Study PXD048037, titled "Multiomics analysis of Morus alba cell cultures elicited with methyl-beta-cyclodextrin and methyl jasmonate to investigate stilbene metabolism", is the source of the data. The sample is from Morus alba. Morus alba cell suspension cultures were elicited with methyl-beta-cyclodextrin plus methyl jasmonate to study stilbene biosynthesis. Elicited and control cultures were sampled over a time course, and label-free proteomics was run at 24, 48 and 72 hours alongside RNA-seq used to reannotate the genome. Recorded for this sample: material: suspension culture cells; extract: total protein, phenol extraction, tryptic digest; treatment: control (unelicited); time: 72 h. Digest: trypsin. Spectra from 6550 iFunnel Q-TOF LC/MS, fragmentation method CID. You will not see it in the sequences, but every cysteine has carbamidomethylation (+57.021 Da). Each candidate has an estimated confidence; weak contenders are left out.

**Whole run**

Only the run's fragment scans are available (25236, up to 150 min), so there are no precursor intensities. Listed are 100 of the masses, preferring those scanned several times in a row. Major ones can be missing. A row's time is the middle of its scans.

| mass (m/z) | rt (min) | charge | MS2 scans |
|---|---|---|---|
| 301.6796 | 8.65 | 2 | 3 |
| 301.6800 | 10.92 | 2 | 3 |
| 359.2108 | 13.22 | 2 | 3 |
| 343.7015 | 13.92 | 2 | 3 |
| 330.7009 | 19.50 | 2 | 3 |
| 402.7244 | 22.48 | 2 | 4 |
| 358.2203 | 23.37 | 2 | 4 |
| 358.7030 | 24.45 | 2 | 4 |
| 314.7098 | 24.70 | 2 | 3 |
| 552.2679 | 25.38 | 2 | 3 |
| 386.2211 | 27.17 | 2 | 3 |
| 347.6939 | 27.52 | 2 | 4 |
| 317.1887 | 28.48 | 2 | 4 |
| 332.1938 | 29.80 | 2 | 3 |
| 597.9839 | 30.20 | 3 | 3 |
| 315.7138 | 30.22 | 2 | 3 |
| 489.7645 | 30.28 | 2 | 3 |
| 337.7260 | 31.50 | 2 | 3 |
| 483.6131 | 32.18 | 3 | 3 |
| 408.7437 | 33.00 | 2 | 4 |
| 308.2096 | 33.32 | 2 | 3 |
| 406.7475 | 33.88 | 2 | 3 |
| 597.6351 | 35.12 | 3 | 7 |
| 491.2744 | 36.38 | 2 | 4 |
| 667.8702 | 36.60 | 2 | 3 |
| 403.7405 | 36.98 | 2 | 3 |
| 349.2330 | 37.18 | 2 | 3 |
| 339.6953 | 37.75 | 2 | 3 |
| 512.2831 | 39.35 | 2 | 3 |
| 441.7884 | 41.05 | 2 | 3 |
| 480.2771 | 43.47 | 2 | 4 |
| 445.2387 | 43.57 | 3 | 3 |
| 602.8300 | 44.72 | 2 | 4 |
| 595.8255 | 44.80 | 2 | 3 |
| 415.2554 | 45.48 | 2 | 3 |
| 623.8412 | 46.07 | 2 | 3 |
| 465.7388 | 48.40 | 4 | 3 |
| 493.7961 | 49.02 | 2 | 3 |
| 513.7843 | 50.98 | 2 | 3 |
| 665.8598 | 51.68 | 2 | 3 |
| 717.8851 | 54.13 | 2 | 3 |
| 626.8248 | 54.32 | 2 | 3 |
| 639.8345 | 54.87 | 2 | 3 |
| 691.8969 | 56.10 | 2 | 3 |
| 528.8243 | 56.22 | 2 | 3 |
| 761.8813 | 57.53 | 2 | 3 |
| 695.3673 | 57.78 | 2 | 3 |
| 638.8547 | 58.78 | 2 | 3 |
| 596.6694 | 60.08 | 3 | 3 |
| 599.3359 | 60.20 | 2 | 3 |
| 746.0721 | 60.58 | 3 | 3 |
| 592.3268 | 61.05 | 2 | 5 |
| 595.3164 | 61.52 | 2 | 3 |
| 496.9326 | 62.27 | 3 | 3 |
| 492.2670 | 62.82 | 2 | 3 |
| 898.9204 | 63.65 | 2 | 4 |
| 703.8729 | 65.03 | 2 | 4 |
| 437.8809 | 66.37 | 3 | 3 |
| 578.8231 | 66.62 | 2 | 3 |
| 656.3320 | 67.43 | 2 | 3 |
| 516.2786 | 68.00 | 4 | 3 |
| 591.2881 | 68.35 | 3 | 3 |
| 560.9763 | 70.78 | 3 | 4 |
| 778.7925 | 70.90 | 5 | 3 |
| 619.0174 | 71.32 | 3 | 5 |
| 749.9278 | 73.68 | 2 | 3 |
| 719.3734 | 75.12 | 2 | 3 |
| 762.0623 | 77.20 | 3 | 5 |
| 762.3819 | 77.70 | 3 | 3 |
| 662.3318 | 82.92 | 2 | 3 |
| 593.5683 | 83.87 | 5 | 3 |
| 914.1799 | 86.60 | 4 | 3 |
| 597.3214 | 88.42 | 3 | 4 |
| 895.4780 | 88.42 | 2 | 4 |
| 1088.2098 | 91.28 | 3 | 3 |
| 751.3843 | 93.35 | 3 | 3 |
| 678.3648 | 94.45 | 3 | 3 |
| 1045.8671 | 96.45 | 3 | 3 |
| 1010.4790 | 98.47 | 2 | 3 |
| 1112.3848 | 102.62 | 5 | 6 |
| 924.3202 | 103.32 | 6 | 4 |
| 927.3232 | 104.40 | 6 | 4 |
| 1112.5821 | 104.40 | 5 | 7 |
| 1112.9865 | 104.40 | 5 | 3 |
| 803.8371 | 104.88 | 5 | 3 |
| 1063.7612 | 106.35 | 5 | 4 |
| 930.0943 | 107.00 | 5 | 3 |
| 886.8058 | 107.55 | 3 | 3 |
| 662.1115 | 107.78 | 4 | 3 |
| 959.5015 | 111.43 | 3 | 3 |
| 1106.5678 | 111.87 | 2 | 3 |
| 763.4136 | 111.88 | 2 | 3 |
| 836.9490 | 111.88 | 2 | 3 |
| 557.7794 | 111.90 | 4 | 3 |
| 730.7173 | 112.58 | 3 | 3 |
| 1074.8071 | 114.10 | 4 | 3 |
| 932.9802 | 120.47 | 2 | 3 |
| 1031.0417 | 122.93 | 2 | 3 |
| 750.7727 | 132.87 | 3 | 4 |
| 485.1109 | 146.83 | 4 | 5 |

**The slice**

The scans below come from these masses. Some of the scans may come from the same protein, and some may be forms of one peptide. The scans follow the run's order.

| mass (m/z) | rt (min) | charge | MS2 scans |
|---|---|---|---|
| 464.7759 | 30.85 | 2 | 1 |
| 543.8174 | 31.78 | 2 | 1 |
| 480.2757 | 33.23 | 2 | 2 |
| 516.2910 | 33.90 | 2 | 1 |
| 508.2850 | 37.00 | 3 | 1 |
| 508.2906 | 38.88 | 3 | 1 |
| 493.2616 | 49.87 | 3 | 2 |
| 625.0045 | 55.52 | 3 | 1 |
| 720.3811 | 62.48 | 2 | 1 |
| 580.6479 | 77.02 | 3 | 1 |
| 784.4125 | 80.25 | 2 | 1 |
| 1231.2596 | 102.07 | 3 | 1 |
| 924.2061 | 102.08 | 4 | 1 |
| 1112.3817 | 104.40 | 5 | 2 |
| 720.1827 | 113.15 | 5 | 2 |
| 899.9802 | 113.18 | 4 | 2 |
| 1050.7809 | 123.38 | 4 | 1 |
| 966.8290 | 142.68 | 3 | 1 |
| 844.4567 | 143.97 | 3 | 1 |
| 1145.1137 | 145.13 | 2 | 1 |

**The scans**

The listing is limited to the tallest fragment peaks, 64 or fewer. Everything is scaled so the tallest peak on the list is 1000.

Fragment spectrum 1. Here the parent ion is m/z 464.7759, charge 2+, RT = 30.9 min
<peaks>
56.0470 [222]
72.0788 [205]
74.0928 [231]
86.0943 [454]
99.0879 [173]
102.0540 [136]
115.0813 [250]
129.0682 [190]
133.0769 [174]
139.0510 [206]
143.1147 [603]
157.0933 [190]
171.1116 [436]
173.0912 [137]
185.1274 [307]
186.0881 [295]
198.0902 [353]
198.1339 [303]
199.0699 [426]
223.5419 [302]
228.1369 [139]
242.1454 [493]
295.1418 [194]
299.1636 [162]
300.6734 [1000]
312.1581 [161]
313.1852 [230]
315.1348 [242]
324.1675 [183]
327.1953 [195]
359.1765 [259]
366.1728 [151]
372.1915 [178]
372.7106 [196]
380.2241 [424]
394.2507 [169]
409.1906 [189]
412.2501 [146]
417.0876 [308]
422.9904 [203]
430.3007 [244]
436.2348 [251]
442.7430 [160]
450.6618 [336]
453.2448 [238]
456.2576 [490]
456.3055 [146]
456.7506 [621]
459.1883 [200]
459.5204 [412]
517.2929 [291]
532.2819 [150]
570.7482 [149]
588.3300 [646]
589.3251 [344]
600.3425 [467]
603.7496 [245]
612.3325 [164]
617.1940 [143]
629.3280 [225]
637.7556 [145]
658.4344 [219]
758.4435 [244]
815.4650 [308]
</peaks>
Interpreted peaks:
y4: 517.2929
y5: 588.3300
y7: 758.4435
y8: 815.4650
b2: 171.1116
b3: 242.1454
b5: 412.2501
b5-H2O: 394.2507
a2: 143.1147
prec-NH3++: 456.2576
int(ALQ): 313.1852
immonium V: 72.0788
immonium L/I: 86.0943
immonium E: 102.0540
Potential peptides:
1. LGAVALQEK (confidence 95%)
Source protein: Uncharacterized protein (L484_002709, W9R7C3, Morus notabilis)

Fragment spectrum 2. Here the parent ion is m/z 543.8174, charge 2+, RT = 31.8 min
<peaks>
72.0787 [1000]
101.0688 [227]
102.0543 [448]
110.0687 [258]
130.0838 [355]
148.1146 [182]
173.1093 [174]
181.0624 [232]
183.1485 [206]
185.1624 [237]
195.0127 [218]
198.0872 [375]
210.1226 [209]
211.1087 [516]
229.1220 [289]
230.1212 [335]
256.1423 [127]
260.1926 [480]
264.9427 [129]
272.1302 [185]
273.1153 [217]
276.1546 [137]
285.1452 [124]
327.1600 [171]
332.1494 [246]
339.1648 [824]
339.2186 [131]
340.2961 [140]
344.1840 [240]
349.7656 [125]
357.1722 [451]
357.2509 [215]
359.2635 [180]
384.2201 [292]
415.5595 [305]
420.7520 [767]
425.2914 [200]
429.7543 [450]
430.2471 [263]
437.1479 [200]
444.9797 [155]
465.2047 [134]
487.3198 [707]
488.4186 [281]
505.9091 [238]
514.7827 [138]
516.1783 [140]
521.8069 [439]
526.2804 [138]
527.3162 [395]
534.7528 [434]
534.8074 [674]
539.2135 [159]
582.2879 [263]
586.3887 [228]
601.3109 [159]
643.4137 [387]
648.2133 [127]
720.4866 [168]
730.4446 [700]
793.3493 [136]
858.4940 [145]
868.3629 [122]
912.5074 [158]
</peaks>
Interpreted peaks:
y2: 260.1926
y3: 359.2635
y4: 487.3198
y5: 586.3887
y6: 643.4137
y7: 730.4446
y8: 858.4940
y8++: 429.7543
b2: 229.1220
b3: 357.1722
y1-NH3: 130.0838
y8-H2O++: 420.7520
b2-H2O: 211.1087
b3-H2O: 339.1648
b6-H2O: 582.2879
a1: 102.0543
prec-H2O++: 534.8074
int(QSG): 273.1153
int(GVQV): 384.2201
immonium V: 72.0787
immonium Q: 101.0688
Potential peptides:
1. EVQSGVQVLK (confidence 90%)
Source protein: DUF1421 domain-containing protein (L484_020546, W9S8S3, Morus notabilis)

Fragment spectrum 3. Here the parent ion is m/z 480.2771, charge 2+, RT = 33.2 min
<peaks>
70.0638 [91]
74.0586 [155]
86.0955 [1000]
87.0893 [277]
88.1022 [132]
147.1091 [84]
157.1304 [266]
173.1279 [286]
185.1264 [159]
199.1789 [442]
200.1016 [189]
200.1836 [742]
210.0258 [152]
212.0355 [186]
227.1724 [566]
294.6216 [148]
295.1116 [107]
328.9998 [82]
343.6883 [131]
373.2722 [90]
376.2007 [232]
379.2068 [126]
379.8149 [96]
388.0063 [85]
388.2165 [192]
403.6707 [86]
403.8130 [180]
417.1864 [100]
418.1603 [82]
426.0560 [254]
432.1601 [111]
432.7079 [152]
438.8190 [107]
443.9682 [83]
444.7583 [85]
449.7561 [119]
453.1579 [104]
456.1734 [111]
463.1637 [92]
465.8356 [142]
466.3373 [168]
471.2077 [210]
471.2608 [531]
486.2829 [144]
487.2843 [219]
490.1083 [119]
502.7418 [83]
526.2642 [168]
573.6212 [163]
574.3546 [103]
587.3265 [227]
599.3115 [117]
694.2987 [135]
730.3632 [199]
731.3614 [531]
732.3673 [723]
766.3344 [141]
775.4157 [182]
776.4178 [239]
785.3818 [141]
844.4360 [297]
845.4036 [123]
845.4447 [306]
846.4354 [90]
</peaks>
Interpreted peaks: no ion series assigned
Potential peptides: none found

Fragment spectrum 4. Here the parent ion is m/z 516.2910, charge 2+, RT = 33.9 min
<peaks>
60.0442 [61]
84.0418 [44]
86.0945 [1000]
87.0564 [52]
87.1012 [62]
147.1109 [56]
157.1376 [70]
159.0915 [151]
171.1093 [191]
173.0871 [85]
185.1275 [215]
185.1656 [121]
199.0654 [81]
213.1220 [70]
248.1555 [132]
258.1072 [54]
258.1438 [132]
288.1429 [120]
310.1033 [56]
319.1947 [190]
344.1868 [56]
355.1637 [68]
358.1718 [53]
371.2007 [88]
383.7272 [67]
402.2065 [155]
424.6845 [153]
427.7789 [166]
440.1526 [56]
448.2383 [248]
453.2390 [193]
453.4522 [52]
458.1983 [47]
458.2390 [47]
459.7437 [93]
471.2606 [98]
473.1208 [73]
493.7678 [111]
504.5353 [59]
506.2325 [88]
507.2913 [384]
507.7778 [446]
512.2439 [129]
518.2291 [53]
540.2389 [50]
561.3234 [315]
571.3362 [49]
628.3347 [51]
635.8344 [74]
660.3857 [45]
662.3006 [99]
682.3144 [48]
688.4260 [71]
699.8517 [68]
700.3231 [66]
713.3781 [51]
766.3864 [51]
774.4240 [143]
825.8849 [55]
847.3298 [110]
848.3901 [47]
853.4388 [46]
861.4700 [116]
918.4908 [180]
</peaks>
Interpreted peaks:
y1: 147.1109
y2: 248.1555
y3: 319.1947
y4: 448.2383
y5: 561.3234
y6: 660.3857
y7: 774.4240
y8: 861.4700
y9: 918.4908
y9++: 459.7437
b2: 171.1093
b3: 258.1438
b5: 471.2606
b7: 713.3781
b4-NH3: 355.1637
b5-H2O: 453.2390
prec-H2O++: 507.2913
prec-NH3++: 507.7778
int(GSNV): 358.1718
immonium S: 60.0442
immonium L/I: 86.0945
Potential peptides:
1. LGSNVLEATK (confidence 99%)
Source protein: Nucleolar protein 56 (L484_002679, W9S8K9, Morus notabilis)

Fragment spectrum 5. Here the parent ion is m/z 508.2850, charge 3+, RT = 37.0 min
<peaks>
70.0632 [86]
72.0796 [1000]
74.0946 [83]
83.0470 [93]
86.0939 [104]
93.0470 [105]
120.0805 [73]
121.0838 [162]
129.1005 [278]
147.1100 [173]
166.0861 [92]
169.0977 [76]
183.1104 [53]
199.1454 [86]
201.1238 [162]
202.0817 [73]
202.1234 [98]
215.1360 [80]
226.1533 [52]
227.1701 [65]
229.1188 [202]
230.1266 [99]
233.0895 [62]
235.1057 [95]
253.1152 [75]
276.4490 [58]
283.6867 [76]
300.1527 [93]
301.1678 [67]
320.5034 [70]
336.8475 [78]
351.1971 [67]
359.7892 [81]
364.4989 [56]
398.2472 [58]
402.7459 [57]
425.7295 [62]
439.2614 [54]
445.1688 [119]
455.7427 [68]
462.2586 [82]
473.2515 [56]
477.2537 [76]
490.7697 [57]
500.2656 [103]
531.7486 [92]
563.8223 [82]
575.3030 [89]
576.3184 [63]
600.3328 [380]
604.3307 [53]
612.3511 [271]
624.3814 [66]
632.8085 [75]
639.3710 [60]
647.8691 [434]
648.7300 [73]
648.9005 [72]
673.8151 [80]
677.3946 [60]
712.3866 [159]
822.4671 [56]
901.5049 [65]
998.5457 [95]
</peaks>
Interpreted peaks:
y1: 147.1100
y5: 600.3328
y6++: 351.1971
y8: 901.5049
y9: 998.5457
y10++: 563.8223
y11++: 612.3511
y12++: 647.8691
y13++: 712.3866
b2: 229.1188
b3: 300.1527
b8: 822.4671
b9++: 462.2586
b11++: 575.3030
y1-H2O: 129.1005
y9-H2O++: 490.7697
b6-H2O: 604.3307
a2: 201.1238
int(AP): 169.0977
int(LT): 215.1360
int(PK): 226.1533
immonium P: 70.0632
immonium V: 72.0796
immonium L/I: 86.0939
Potential peptides:
1. VEAPKPSLTPEQVK (confidence 99%)
Source protein: UBX domain-containing protein 1 (L484_022030, W9RP67, Morus notabilis)

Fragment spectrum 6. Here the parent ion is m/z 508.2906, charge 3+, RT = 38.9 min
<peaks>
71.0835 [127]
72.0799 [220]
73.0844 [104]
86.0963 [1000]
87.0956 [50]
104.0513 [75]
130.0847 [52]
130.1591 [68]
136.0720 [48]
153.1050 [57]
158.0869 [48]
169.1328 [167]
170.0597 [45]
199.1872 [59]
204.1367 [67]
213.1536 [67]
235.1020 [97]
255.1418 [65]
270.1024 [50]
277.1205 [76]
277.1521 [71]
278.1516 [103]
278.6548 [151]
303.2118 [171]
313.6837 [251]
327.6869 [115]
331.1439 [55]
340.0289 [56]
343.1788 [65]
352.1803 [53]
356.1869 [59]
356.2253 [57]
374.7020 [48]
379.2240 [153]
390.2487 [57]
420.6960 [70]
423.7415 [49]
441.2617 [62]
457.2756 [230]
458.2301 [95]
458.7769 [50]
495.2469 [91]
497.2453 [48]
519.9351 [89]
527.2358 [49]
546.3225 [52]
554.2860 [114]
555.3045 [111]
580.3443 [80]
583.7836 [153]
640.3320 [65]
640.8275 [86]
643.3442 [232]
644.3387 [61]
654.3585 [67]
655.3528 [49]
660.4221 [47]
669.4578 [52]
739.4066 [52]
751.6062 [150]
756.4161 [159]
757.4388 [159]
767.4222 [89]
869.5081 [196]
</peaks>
Interpreted peaks:
y2: 204.1367
y5: 457.2756
y7: 643.3442
y8: 756.4161
y9: 869.5081
b4: 458.2301
b5++: 278.1516
b6: 654.3585
b6++: 327.6869
y1-NH3: 130.0847
y8-NH3: 739.4066
immonium V: 72.0799
immonium L/I: 86.0963
Potential peptides:
1. TKNNPVIIGEPGVGK (confidence 50%)
2. TKNNPVLIGEPGVGK (confidence 50%)
Mass alone cannot separate the I and L versions.
Source protein: Chaperone protein (L484_004713, W9RSC3, Morus notabilis)

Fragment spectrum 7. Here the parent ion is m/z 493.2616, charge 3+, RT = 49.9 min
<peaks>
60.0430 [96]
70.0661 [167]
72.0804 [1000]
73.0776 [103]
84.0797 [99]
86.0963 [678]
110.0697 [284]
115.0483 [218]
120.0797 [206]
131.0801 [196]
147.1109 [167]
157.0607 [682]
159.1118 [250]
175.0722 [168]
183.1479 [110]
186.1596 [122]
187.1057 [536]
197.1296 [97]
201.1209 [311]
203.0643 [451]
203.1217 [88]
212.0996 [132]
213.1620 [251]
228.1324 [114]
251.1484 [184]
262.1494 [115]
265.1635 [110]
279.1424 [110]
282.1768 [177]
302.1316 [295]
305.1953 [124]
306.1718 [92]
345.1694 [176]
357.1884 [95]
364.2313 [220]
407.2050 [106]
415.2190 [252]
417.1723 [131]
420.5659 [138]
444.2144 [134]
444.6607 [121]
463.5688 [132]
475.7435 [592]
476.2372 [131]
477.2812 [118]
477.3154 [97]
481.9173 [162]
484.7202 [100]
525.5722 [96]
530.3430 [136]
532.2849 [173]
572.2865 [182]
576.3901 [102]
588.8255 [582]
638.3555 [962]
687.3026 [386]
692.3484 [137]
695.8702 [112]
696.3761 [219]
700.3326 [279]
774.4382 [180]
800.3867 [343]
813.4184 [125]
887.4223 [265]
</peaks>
Interpreted peaks:
y6: 700.3326
y7: 813.4184
y7++: 407.2050
y8++: 475.7435
y9++: 532.2849
y10++: 588.8255
y11++: 638.3555
y12++: 695.8702
b2: 203.0643
b3: 302.1316
b4: 415.2190
a1: 60.0430
a2: 175.0722
int(PN): 212.0996
int(IH): 251.1484
int(LIH): 364.2313
int(LIHL): 477.3154
immonium P: 70.0661
immonium V: 72.0804
immonium L/I: 86.0963
immonium H: 110.0697
Potential peptides:
1. SDVLIHLPNEGQR (confidence 99%)
Source protein: Chaperone protein (L484_004713, W9RSC3, Morus notabilis)

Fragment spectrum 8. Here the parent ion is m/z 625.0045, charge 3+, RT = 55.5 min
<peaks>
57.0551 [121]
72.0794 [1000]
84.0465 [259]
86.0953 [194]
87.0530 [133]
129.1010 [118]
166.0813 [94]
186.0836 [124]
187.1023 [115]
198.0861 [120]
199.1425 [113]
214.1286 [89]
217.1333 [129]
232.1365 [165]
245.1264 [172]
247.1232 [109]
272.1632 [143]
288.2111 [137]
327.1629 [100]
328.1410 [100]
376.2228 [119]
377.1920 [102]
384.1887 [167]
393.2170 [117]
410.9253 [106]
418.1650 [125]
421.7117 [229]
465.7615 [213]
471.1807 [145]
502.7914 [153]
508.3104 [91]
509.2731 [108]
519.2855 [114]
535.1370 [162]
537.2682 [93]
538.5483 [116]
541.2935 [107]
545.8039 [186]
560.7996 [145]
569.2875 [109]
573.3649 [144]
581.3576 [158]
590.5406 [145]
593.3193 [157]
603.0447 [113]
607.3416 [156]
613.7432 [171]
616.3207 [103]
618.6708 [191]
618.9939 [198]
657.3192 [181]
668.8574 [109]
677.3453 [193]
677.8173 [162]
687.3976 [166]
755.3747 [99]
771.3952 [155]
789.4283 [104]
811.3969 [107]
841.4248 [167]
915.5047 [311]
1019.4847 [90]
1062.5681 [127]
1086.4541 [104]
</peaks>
Interpreted peaks:
y5: 573.3649
y6: 687.3976
y8: 915.5047
b10++: 537.2682
y1-H2O: 129.1010
b5-H2O: 569.2875
prec-H2O+++: 618.9939
immonium V: 72.0794
immonium L/I: 86.0953
Potential peptides:
1. KLTEN[Deamidated]GQSVDLNVVLDK (confidence 20%)
2. KLTENGQSVDLNVVLDK isolated at M+1 (confidence 20%)
The extra dalton could be deamidation or an isotope peak.
Source protein: DUF1421 domain-containing protein (L484_020546, W9S8S3, Morus notabilis), if the peptide is right

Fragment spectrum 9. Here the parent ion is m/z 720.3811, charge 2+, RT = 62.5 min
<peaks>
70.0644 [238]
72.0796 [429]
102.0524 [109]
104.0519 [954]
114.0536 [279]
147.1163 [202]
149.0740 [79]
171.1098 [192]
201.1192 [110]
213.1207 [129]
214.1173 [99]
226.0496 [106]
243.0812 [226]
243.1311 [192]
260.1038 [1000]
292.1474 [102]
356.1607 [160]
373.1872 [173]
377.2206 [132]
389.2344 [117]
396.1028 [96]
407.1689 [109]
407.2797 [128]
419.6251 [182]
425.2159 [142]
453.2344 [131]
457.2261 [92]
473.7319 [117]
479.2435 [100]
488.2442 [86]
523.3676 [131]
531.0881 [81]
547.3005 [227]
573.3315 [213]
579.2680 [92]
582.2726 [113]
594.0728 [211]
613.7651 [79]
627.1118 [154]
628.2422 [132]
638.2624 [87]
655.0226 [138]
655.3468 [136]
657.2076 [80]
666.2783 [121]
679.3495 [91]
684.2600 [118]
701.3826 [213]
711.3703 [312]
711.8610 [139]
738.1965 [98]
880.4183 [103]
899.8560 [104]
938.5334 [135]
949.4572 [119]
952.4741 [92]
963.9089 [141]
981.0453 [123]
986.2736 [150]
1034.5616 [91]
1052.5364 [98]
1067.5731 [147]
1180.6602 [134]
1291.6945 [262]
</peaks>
Interpreted peaks:
y3: 389.2344
y8: 938.5334
y9: 1067.5731
y10: 1180.6602
b2: 260.1038
b3: 373.1872
y11-NH3: 1291.6945
b2-NH3: 243.0812
b3-NH3: 356.1607
prec-H2O++: 711.3703
prec-NH3++: 711.8610
immonium V: 72.0796
immonium M: 104.0519
Potential peptides:
1. MQLEVELHALEK (confidence 90%)
Source protein: Chaperone protein (L484_004713, W9RSC3, Morus notabilis)

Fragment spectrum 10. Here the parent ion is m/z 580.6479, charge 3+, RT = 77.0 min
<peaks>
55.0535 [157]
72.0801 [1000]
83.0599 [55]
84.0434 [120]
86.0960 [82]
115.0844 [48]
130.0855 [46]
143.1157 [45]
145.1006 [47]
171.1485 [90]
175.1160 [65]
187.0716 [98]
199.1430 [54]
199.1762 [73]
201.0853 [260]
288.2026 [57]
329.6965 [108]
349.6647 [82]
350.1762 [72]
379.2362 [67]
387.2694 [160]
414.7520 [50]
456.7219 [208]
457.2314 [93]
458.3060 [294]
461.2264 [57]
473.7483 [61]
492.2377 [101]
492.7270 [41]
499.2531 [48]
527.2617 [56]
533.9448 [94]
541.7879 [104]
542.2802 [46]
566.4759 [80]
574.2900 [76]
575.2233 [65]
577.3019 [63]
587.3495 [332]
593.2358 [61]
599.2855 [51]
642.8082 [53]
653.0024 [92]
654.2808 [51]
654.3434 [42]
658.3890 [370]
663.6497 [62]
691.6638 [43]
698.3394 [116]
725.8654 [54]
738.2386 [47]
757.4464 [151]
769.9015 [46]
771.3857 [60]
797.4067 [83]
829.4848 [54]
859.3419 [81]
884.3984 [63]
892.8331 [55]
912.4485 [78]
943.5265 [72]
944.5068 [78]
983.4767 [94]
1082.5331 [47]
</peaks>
Interpreted peaks:
y1: 175.1160
y2: 288.2026
y3: 387.2694
y4: 458.3060
y5: 587.3495
y6: 658.3890
y6++: 329.6965
y7: 757.4464
y7++: 379.2362
y8++: 414.7520
y9: 943.5265
y15++: 771.3857
b2: 199.1430
b5: 499.2531
b7: 698.3394
b8: 797.4067
b9: 912.4485
b10: 983.4767
b11: 1082.5331
a2: 171.1485
int(DA): 187.0716
int(AE): 201.0853
immonium V: 72.0801
immonium E-H2O: 84.0434
immonium L/I: 86.0960
Potential peptides:
1. VVGQDQAVDAVAEAVLR (confidence 99%)
Source protein: Chaperone protein (L484_004713, W9RSC3, Morus notabilis)

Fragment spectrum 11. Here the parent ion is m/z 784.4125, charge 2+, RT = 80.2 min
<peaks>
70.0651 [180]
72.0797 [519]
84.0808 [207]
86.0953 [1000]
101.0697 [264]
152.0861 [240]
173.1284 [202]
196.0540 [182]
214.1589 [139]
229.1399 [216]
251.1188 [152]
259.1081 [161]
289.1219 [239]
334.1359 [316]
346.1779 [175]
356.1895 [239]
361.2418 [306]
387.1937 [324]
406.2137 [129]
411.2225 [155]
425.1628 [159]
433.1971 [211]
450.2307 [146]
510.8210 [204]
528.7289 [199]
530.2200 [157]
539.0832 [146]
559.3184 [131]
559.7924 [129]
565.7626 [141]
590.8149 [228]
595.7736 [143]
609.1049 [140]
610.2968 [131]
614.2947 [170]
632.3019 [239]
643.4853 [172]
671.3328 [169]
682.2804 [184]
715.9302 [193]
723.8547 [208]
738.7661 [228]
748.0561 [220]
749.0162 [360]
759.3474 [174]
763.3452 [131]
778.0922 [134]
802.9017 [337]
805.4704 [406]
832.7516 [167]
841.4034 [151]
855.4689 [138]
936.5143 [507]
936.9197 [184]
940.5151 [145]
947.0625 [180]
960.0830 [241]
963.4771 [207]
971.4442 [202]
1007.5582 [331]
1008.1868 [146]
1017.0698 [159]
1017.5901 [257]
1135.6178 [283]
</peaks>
Interpreted peaks:
y3: 361.2418
y7: 805.4704
y8: 936.5143
y9: 1007.5582
y10: 1135.6178
b3: 334.1359
b6: 632.3019
b7: 763.3452
y10-H2O++: 559.3184
y10-NH3++: 559.7924
b2-H2O: 259.1081
b6-H2O: 614.2947
int(GVQA): 356.1895
immonium P: 70.0651
immonium V: 72.0797
immonium K-NH3: 84.0808
immonium L/I: 86.0953
immonium Q: 101.0697
Potential peptides:
1. EFGVQAMPTFVLTK (confidence 75%)
Source protein: Thioredoxin H2-2 (L484_001525, W9QE25, Morus notabilis), if the peptide is right

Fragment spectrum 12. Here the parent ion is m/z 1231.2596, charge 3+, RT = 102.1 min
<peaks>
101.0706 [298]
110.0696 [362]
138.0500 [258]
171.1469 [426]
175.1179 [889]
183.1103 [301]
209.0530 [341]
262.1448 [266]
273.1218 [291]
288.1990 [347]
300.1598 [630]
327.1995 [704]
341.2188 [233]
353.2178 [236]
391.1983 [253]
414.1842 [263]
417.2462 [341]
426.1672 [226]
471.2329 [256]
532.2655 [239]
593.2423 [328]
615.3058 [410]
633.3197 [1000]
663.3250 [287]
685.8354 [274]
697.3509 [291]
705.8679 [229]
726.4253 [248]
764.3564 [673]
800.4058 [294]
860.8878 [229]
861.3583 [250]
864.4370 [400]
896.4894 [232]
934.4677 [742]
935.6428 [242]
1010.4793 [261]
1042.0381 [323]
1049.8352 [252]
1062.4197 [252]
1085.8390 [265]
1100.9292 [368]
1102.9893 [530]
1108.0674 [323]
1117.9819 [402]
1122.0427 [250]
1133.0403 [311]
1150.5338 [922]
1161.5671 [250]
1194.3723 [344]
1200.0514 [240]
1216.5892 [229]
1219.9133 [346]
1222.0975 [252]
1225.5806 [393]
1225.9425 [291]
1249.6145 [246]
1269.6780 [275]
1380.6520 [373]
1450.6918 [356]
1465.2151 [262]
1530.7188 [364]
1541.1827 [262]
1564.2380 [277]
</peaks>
Interpreted peaks:
y1: 175.1179
y2: 288.1990
y3: 417.2462
y4: 532.2655
y5: 633.3197
y6: 764.3564
y8: 934.4677
y10: 1150.5338
y11: 1249.6145
y13: 1450.6918
y20++: 1133.0403
b3: 327.1995
b8: 896.4894
b11: 1269.6780
b22++: 1222.0975
y5-H2O: 615.3058
y15-H2O++: 860.8878
y18-NH3++: 1010.4793
b13-NH3++: 705.8679
a2: 171.1469
prec-NH3+++: 1225.5806
int(VQL): 341.2188
immonium Q: 101.0706
immonium H: 110.0696
Potential peptides:
1. VVQLTAFHPFESALDALNQCNSVSEGLMTDELR (confidence 90%)
Source protein: Nucleolar protein 56 (L484_002679, W9S8K9, Morus notabilis)

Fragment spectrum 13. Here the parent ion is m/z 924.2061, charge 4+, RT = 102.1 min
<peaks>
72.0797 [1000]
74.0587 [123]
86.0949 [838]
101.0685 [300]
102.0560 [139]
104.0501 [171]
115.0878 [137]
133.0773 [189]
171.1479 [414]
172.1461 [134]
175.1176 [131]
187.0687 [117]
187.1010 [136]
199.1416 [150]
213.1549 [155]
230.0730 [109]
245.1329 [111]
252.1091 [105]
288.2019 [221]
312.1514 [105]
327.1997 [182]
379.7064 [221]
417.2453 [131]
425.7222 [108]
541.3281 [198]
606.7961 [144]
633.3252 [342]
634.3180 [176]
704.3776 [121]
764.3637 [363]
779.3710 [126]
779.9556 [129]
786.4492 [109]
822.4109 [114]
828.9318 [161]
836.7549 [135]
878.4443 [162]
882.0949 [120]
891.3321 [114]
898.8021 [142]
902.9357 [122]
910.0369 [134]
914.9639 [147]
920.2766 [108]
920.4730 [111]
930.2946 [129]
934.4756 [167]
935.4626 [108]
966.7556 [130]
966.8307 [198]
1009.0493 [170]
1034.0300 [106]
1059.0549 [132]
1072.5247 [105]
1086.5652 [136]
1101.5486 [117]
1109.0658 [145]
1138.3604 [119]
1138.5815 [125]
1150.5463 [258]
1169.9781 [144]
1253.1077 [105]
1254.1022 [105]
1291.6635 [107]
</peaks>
Interpreted peaks:
y1: 175.1176
y2: 288.2019
y3: 417.2453
y5: 633.3252
y6: 764.3637
y8: 934.4756
y10: 1150.5463
b2: 199.1416
b3: 327.1997
b5: 541.3281
b17++: 920.4730
a2: 171.1479
int(DA): 187.0687
int(LM): 245.1329
immonium V: 72.0797
immonium T: 74.0587
immonium L/I: 86.0949
immonium E: 102.0560
immonium M: 104.0501
Potential peptides:
1. VVQLTAFHPFESALDALNQCNSVSEGLMTDELR isolated at M+2 (confidence 80%)
Source protein: Nucleolar protein 56 (L484_002679, W9S8K9, Morus notabilis), if the peptide is right

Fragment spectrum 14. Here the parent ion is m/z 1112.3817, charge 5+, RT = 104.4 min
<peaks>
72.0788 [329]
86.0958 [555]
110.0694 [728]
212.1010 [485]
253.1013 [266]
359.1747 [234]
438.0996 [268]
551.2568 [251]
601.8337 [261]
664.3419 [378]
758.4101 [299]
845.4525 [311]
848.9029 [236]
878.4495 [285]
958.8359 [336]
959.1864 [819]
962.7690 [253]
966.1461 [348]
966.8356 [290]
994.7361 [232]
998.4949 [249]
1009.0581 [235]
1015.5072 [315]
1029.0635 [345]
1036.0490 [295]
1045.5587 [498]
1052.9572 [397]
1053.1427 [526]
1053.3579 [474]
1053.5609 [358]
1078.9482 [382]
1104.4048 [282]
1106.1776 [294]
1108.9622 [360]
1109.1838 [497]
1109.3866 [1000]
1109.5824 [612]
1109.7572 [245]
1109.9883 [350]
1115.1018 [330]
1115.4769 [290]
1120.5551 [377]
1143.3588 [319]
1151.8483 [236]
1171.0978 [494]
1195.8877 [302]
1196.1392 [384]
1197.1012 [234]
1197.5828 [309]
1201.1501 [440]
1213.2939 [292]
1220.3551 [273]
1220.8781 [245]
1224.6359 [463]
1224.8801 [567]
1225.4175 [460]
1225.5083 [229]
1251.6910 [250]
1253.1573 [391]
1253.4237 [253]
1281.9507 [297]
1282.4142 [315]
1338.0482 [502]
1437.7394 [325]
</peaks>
Interpreted peaks: no ion series assigned
Potential peptides: no peptide assigned

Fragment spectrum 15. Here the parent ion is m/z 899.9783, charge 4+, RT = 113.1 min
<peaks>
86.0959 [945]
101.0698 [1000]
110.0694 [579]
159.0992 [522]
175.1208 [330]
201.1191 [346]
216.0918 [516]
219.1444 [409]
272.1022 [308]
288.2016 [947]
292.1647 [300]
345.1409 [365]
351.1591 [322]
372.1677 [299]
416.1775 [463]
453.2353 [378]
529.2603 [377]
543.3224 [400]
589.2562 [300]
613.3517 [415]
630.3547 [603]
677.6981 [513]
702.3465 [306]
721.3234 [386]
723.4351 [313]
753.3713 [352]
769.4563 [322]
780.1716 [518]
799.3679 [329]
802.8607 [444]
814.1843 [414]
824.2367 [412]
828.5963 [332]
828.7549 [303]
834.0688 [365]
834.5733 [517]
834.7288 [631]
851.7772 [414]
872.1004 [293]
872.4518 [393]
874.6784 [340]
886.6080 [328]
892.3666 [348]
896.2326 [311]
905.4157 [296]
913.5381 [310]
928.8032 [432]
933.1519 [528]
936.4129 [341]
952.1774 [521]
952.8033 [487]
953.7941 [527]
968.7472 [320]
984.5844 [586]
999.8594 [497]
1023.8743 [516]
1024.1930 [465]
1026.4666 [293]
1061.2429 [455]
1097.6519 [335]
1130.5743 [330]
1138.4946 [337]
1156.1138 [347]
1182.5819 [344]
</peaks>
Interpreted peaks:
y1: 175.1208
y2: 288.2016
y5: 630.3547
y8: 913.5381
y9: 984.5844
y10: 1097.6519
y28+++: 999.8594
y30+++: 1061.2429
b3: 345.1409
b4: 416.1775
b5: 529.2603
b20++: 1026.4666
b24+++: 834.0688
immonium L/I: 86.0959
immonium Q: 101.0698
immonium H: 110.0694
Potential peptides:
1. TNEAIATAHELAMSAGHAQFTPLHLAVALINDLR (confidence 90%)
Source protein: Chaperone protein (L484_004713, W9RSC3, Morus notabilis)

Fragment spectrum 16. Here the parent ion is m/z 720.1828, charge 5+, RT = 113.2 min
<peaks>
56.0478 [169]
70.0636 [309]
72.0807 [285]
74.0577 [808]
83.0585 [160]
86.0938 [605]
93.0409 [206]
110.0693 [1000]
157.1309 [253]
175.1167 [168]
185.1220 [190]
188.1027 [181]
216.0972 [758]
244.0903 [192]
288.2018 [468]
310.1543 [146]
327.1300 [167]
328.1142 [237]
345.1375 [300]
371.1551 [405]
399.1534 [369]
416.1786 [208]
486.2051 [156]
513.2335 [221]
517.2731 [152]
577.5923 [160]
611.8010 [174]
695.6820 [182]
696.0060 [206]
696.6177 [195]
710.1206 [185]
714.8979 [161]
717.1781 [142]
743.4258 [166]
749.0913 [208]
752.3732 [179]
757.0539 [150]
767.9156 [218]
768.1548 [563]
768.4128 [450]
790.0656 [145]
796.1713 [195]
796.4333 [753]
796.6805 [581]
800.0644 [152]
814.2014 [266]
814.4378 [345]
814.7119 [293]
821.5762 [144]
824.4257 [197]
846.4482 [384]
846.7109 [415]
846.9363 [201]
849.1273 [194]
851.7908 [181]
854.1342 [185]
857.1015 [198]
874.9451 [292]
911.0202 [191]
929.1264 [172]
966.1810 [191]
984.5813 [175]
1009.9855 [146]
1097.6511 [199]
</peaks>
The same neutral mass as scan 15, in a different charge state and at about the same time. The peaks in common include that scan's b3, b4, y1, y2, y9 and y10.
Interpreted peaks:
y1: 175.1167
y2: 288.2018
y4: 517.2731
y9: 984.5813
y10: 1097.6511
y16++: 911.0202
y27+++: 966.1810
b2: 216.0972
b3: 345.1375
b4: 416.1786
b12++: 611.8010
b3-H2O: 327.1300
b3-NH3: 328.1142
b4-NH3: 399.1534
a2: 188.1027
immonium P: 70.0636
immonium V: 72.0807
immonium L/I: 86.0938
immonium H: 110.0693
Potential peptides:
1. TNEAIATAHELAMSAGHAQFTPLHLAVALINDLR (confidence 90%)
Source protein: Chaperone protein (L484_004713, W9RSC3, Morus notabilis)

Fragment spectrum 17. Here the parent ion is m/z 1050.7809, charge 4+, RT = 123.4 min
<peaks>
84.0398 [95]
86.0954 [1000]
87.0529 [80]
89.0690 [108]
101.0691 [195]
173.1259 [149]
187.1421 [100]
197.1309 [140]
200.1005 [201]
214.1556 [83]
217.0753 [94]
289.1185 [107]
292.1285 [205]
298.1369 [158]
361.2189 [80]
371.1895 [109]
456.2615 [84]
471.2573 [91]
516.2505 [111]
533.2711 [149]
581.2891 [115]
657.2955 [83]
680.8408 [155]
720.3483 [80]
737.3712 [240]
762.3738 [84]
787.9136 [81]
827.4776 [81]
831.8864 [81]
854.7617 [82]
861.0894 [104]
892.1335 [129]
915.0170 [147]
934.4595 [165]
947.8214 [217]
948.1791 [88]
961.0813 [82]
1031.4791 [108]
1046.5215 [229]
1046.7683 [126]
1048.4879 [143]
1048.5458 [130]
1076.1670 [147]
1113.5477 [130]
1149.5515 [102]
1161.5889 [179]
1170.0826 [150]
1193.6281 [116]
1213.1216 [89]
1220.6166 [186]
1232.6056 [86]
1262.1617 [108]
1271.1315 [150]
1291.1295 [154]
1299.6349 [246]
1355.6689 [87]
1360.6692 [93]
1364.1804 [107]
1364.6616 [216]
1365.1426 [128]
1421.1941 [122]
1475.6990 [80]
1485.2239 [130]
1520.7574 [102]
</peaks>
Interpreted peaks:
y3: 361.2189
y11: 1193.6281
y21++: 1170.0826
y22++: 1220.6166
y23++: 1271.1315
y24++: 1299.6349
y25++: 1364.1804
b3: 292.1285
b5: 533.2711
b10: 1048.4879
b11: 1161.5889
b12: 1232.6056
b13: 1360.6692
y24-NH3++: 1291.1295
y25-NH3++: 1355.6689
b5-NH3: 516.2505
b10-NH3: 1031.4791
prec-NH3++++: 1046.5215
int(AQ): 200.1005
int(IQE): 371.1895
immonium L/I: 86.0954
prec-NH3++++ 13C: 1046.7683
Potential peptides:
1. YGAIQEVESAIAQLEGTTDENLMLTETVGPEHIAEVVSR (confidence 90%)
Source protein: Chaperone protein (L484_004713, W9RSC3, Morus notabilis)

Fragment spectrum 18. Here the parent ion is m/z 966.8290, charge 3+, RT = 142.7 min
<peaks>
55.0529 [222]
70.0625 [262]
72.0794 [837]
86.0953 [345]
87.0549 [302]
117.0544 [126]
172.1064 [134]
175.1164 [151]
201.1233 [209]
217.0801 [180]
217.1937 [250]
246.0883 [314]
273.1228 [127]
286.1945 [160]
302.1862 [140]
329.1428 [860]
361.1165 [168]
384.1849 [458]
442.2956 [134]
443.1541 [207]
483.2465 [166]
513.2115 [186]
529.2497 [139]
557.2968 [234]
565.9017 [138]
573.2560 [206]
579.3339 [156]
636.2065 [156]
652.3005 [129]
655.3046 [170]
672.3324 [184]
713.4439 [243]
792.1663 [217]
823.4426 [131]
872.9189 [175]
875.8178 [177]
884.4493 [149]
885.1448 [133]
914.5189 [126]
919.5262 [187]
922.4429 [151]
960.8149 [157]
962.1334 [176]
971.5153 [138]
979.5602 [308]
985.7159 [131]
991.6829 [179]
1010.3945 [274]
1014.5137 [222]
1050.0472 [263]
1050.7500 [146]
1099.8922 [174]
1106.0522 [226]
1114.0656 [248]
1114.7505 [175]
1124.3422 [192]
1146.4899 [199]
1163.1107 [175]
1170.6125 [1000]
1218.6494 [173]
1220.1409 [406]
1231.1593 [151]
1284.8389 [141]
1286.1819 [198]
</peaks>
Interpreted peaks: no ion series assigned
Potential peptides: no reliable match

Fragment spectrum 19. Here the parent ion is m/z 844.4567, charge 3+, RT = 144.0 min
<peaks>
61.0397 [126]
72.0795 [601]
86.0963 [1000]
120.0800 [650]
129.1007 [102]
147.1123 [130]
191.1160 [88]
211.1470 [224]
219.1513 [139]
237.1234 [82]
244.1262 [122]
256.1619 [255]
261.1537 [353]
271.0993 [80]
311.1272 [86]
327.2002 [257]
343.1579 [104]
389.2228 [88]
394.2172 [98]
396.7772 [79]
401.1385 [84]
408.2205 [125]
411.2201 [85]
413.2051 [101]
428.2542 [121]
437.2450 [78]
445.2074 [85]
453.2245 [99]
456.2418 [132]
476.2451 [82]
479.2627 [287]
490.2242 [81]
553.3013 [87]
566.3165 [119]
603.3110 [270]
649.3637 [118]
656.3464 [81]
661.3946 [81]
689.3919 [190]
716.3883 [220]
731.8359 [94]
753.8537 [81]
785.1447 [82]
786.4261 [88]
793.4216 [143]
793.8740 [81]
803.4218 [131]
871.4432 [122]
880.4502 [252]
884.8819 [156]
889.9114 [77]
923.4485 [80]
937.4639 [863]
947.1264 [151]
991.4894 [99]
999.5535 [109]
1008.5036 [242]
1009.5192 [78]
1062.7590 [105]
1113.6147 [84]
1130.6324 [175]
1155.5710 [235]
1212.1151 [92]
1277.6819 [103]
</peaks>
Interpreted peaks:
y1: 147.1123
y2: 261.1537
y3: 408.2205
y4: 479.2627
y6: 649.3637
y8: 793.4216
y9: 880.4502
y10: 937.4639
y11: 1008.5036
y12: 1155.5710
b3: 256.1619
b4: 327.2002
b5: 456.2418
b6: 603.3110
b7: 716.3883
b8: 803.4218
b11: 1130.6324
b12: 1277.6819
y1-H2O: 129.1007
y2-NH3: 244.1262
y11-NH3: 991.4894
b10-H2O: 999.5535
immonium V: 72.0795
immonium L/I: 86.0963
immonium F: 120.0800
Potential peptides:
1. AALAEFISTLIFVFAGSGSGIAFNK (confidence 99%)
Source protein: Aquaporin TIP1-1 (L484_022578, W9RIV2, Morus notabilis)

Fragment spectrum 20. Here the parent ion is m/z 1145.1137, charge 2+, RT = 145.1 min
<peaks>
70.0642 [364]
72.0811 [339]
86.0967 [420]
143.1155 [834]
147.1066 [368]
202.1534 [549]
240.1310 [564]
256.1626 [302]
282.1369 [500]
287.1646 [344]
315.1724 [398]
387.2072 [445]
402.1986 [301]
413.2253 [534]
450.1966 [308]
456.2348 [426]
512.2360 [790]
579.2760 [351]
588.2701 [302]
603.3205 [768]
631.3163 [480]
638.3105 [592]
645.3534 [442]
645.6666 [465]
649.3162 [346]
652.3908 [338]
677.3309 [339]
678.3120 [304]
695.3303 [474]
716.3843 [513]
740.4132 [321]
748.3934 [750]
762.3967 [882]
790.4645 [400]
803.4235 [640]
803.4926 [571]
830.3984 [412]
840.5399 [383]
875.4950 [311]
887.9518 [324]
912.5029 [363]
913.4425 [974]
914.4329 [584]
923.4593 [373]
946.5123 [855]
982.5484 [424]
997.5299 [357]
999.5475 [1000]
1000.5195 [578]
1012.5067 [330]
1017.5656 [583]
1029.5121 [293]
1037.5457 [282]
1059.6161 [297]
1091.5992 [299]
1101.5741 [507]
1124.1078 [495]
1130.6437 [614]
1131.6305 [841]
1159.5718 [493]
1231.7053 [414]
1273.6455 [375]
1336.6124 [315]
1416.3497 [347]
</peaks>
Relative to scan 19, the neutral mass is about 242.14 Da lighter. Shared peaks include that scan's b3, b5, b6, b7, b8 and b11. Moved by the same mass: that scan's y9 to 638.3105 (y7 here), y10 to 695.3303 (y8 here), y12 to 913.4425 (y10 here).
Interpreted peaks:
y7: 638.3105
y8: 695.3303
y10: 913.4425
y11: 1012.5067
y12: 1159.5718
b3: 256.1626
b5: 456.2348
b6: 603.3205
b7: 716.3843
b8: 803.4235
b10: 1017.5656
b11: 1130.6437
y8-H2O: 677.3309
b10-H2O: 999.5475
immonium V: 72.0811
immonium L/I: 86.0967
Potential peptides:
1. AALAEFISTLIFVFAGSGSGIAF (confidence 90%)
Source protein: Aquaporin TIP1-1 (L484_022578, W9RIV2, Morus notabilis)

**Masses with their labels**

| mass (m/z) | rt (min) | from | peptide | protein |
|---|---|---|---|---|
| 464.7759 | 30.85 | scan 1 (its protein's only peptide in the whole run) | LGAVALQEK | Uncharacterized protein (W9R7C3) (rests on one peptide) |
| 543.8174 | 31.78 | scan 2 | EVQSGVQVLK | DUF1421 domain-containing protein (W9S8S3) |
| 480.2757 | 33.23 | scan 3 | unassigned | - |
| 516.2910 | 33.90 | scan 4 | LGSNVLEATK | Nucleolar protein 56 (W9S8K9) |
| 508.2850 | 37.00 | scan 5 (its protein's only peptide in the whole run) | VEAPKPSLTPEQVK | UBX domain-containing protein 1 (W9RP67) (rests on one peptide) |
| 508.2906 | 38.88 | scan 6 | TKNNPVIIGEPGVGK (I or L uncertain) | Chaperone protein (W9RSC3) |
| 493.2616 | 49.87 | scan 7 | SDVLIHLPNEGQR | Chaperone protein (W9RSC3) |
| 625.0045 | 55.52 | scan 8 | KLTEN[Deamidated]GQSVDLNVVLDK (only a guess) | DUF1421 domain-containing protein (W9S8S3), if the peptide is right |
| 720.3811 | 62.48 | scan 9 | MQLEVELHALEK | Chaperone protein (W9RSC3) |
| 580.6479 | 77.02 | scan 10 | VVGQDQAVDAVAEAVLR | Chaperone protein (W9RSC3) |
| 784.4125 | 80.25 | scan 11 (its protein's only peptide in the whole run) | EFGVQAMPTFVLTK (uncertain) | Thioredoxin H2-2 (W9QE25), if the peptide is right (rests on one peptide) |
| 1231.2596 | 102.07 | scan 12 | VVQLTAFHPFESALDALNQCNSVSEGLMTDELR | Nucleolar protein 56 (W9S8K9) |
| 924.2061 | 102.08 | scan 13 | VVQLTAFHPFESALDALNQCNSVSEGLMTDELR isolated at M+2 (uncertain) | Nucleolar protein 56 (W9S8K9), if the peptide is right |
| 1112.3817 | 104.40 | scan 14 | unassigned | - |
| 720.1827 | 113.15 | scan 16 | TNEAIATAHELAMSAGHAQFTPLHLAVALINDLR | Chaperone protein (W9RSC3) |
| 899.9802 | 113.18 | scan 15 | TNEAIATAHELAMSAGHAQFTPLHLAVALINDLR | Chaperone protein (W9RSC3) |
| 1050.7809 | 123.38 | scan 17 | YGAIQEVESAIAQLEGTTDENLMLTETVGPEHIAEVVSR | Chaperone protein (W9RSC3) |
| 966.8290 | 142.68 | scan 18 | unassigned | - |
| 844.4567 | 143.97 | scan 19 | AALAEFISTLIFVFAGSGSGIAFNK | Aquaporin TIP1-1 (W9RIV2) |
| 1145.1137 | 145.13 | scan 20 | AALAEFISTLIFVFAGSGSGIAF | Aquaporin TIP1-1 (W9RIV2) |

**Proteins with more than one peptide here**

- Scans 4 and 12: 2 peptides of Nucleolar protein 56 (L484_002679, W9S8K9, Morus notabilis). These scans cover residues 44-76 and 103-112 of its 547 residues. Scan 13 may belong here too.
- Scans 6, 7, 9, 10, 15, 16 and 17: 6 peptides of Chaperone protein (L484_004713, W9RSC3, Morus notabilis). These scans cover residues 10-43, 200-214, 422-433, 505-543, 571-587 and 876-888 of its 911 residues.
- Scans 19 and 20: 2 peptides of Aquaporin TIP1-1 (L484_022578, W9RIV2, Morus notabilis). These scans cover residues 22-46 of its 251 residues.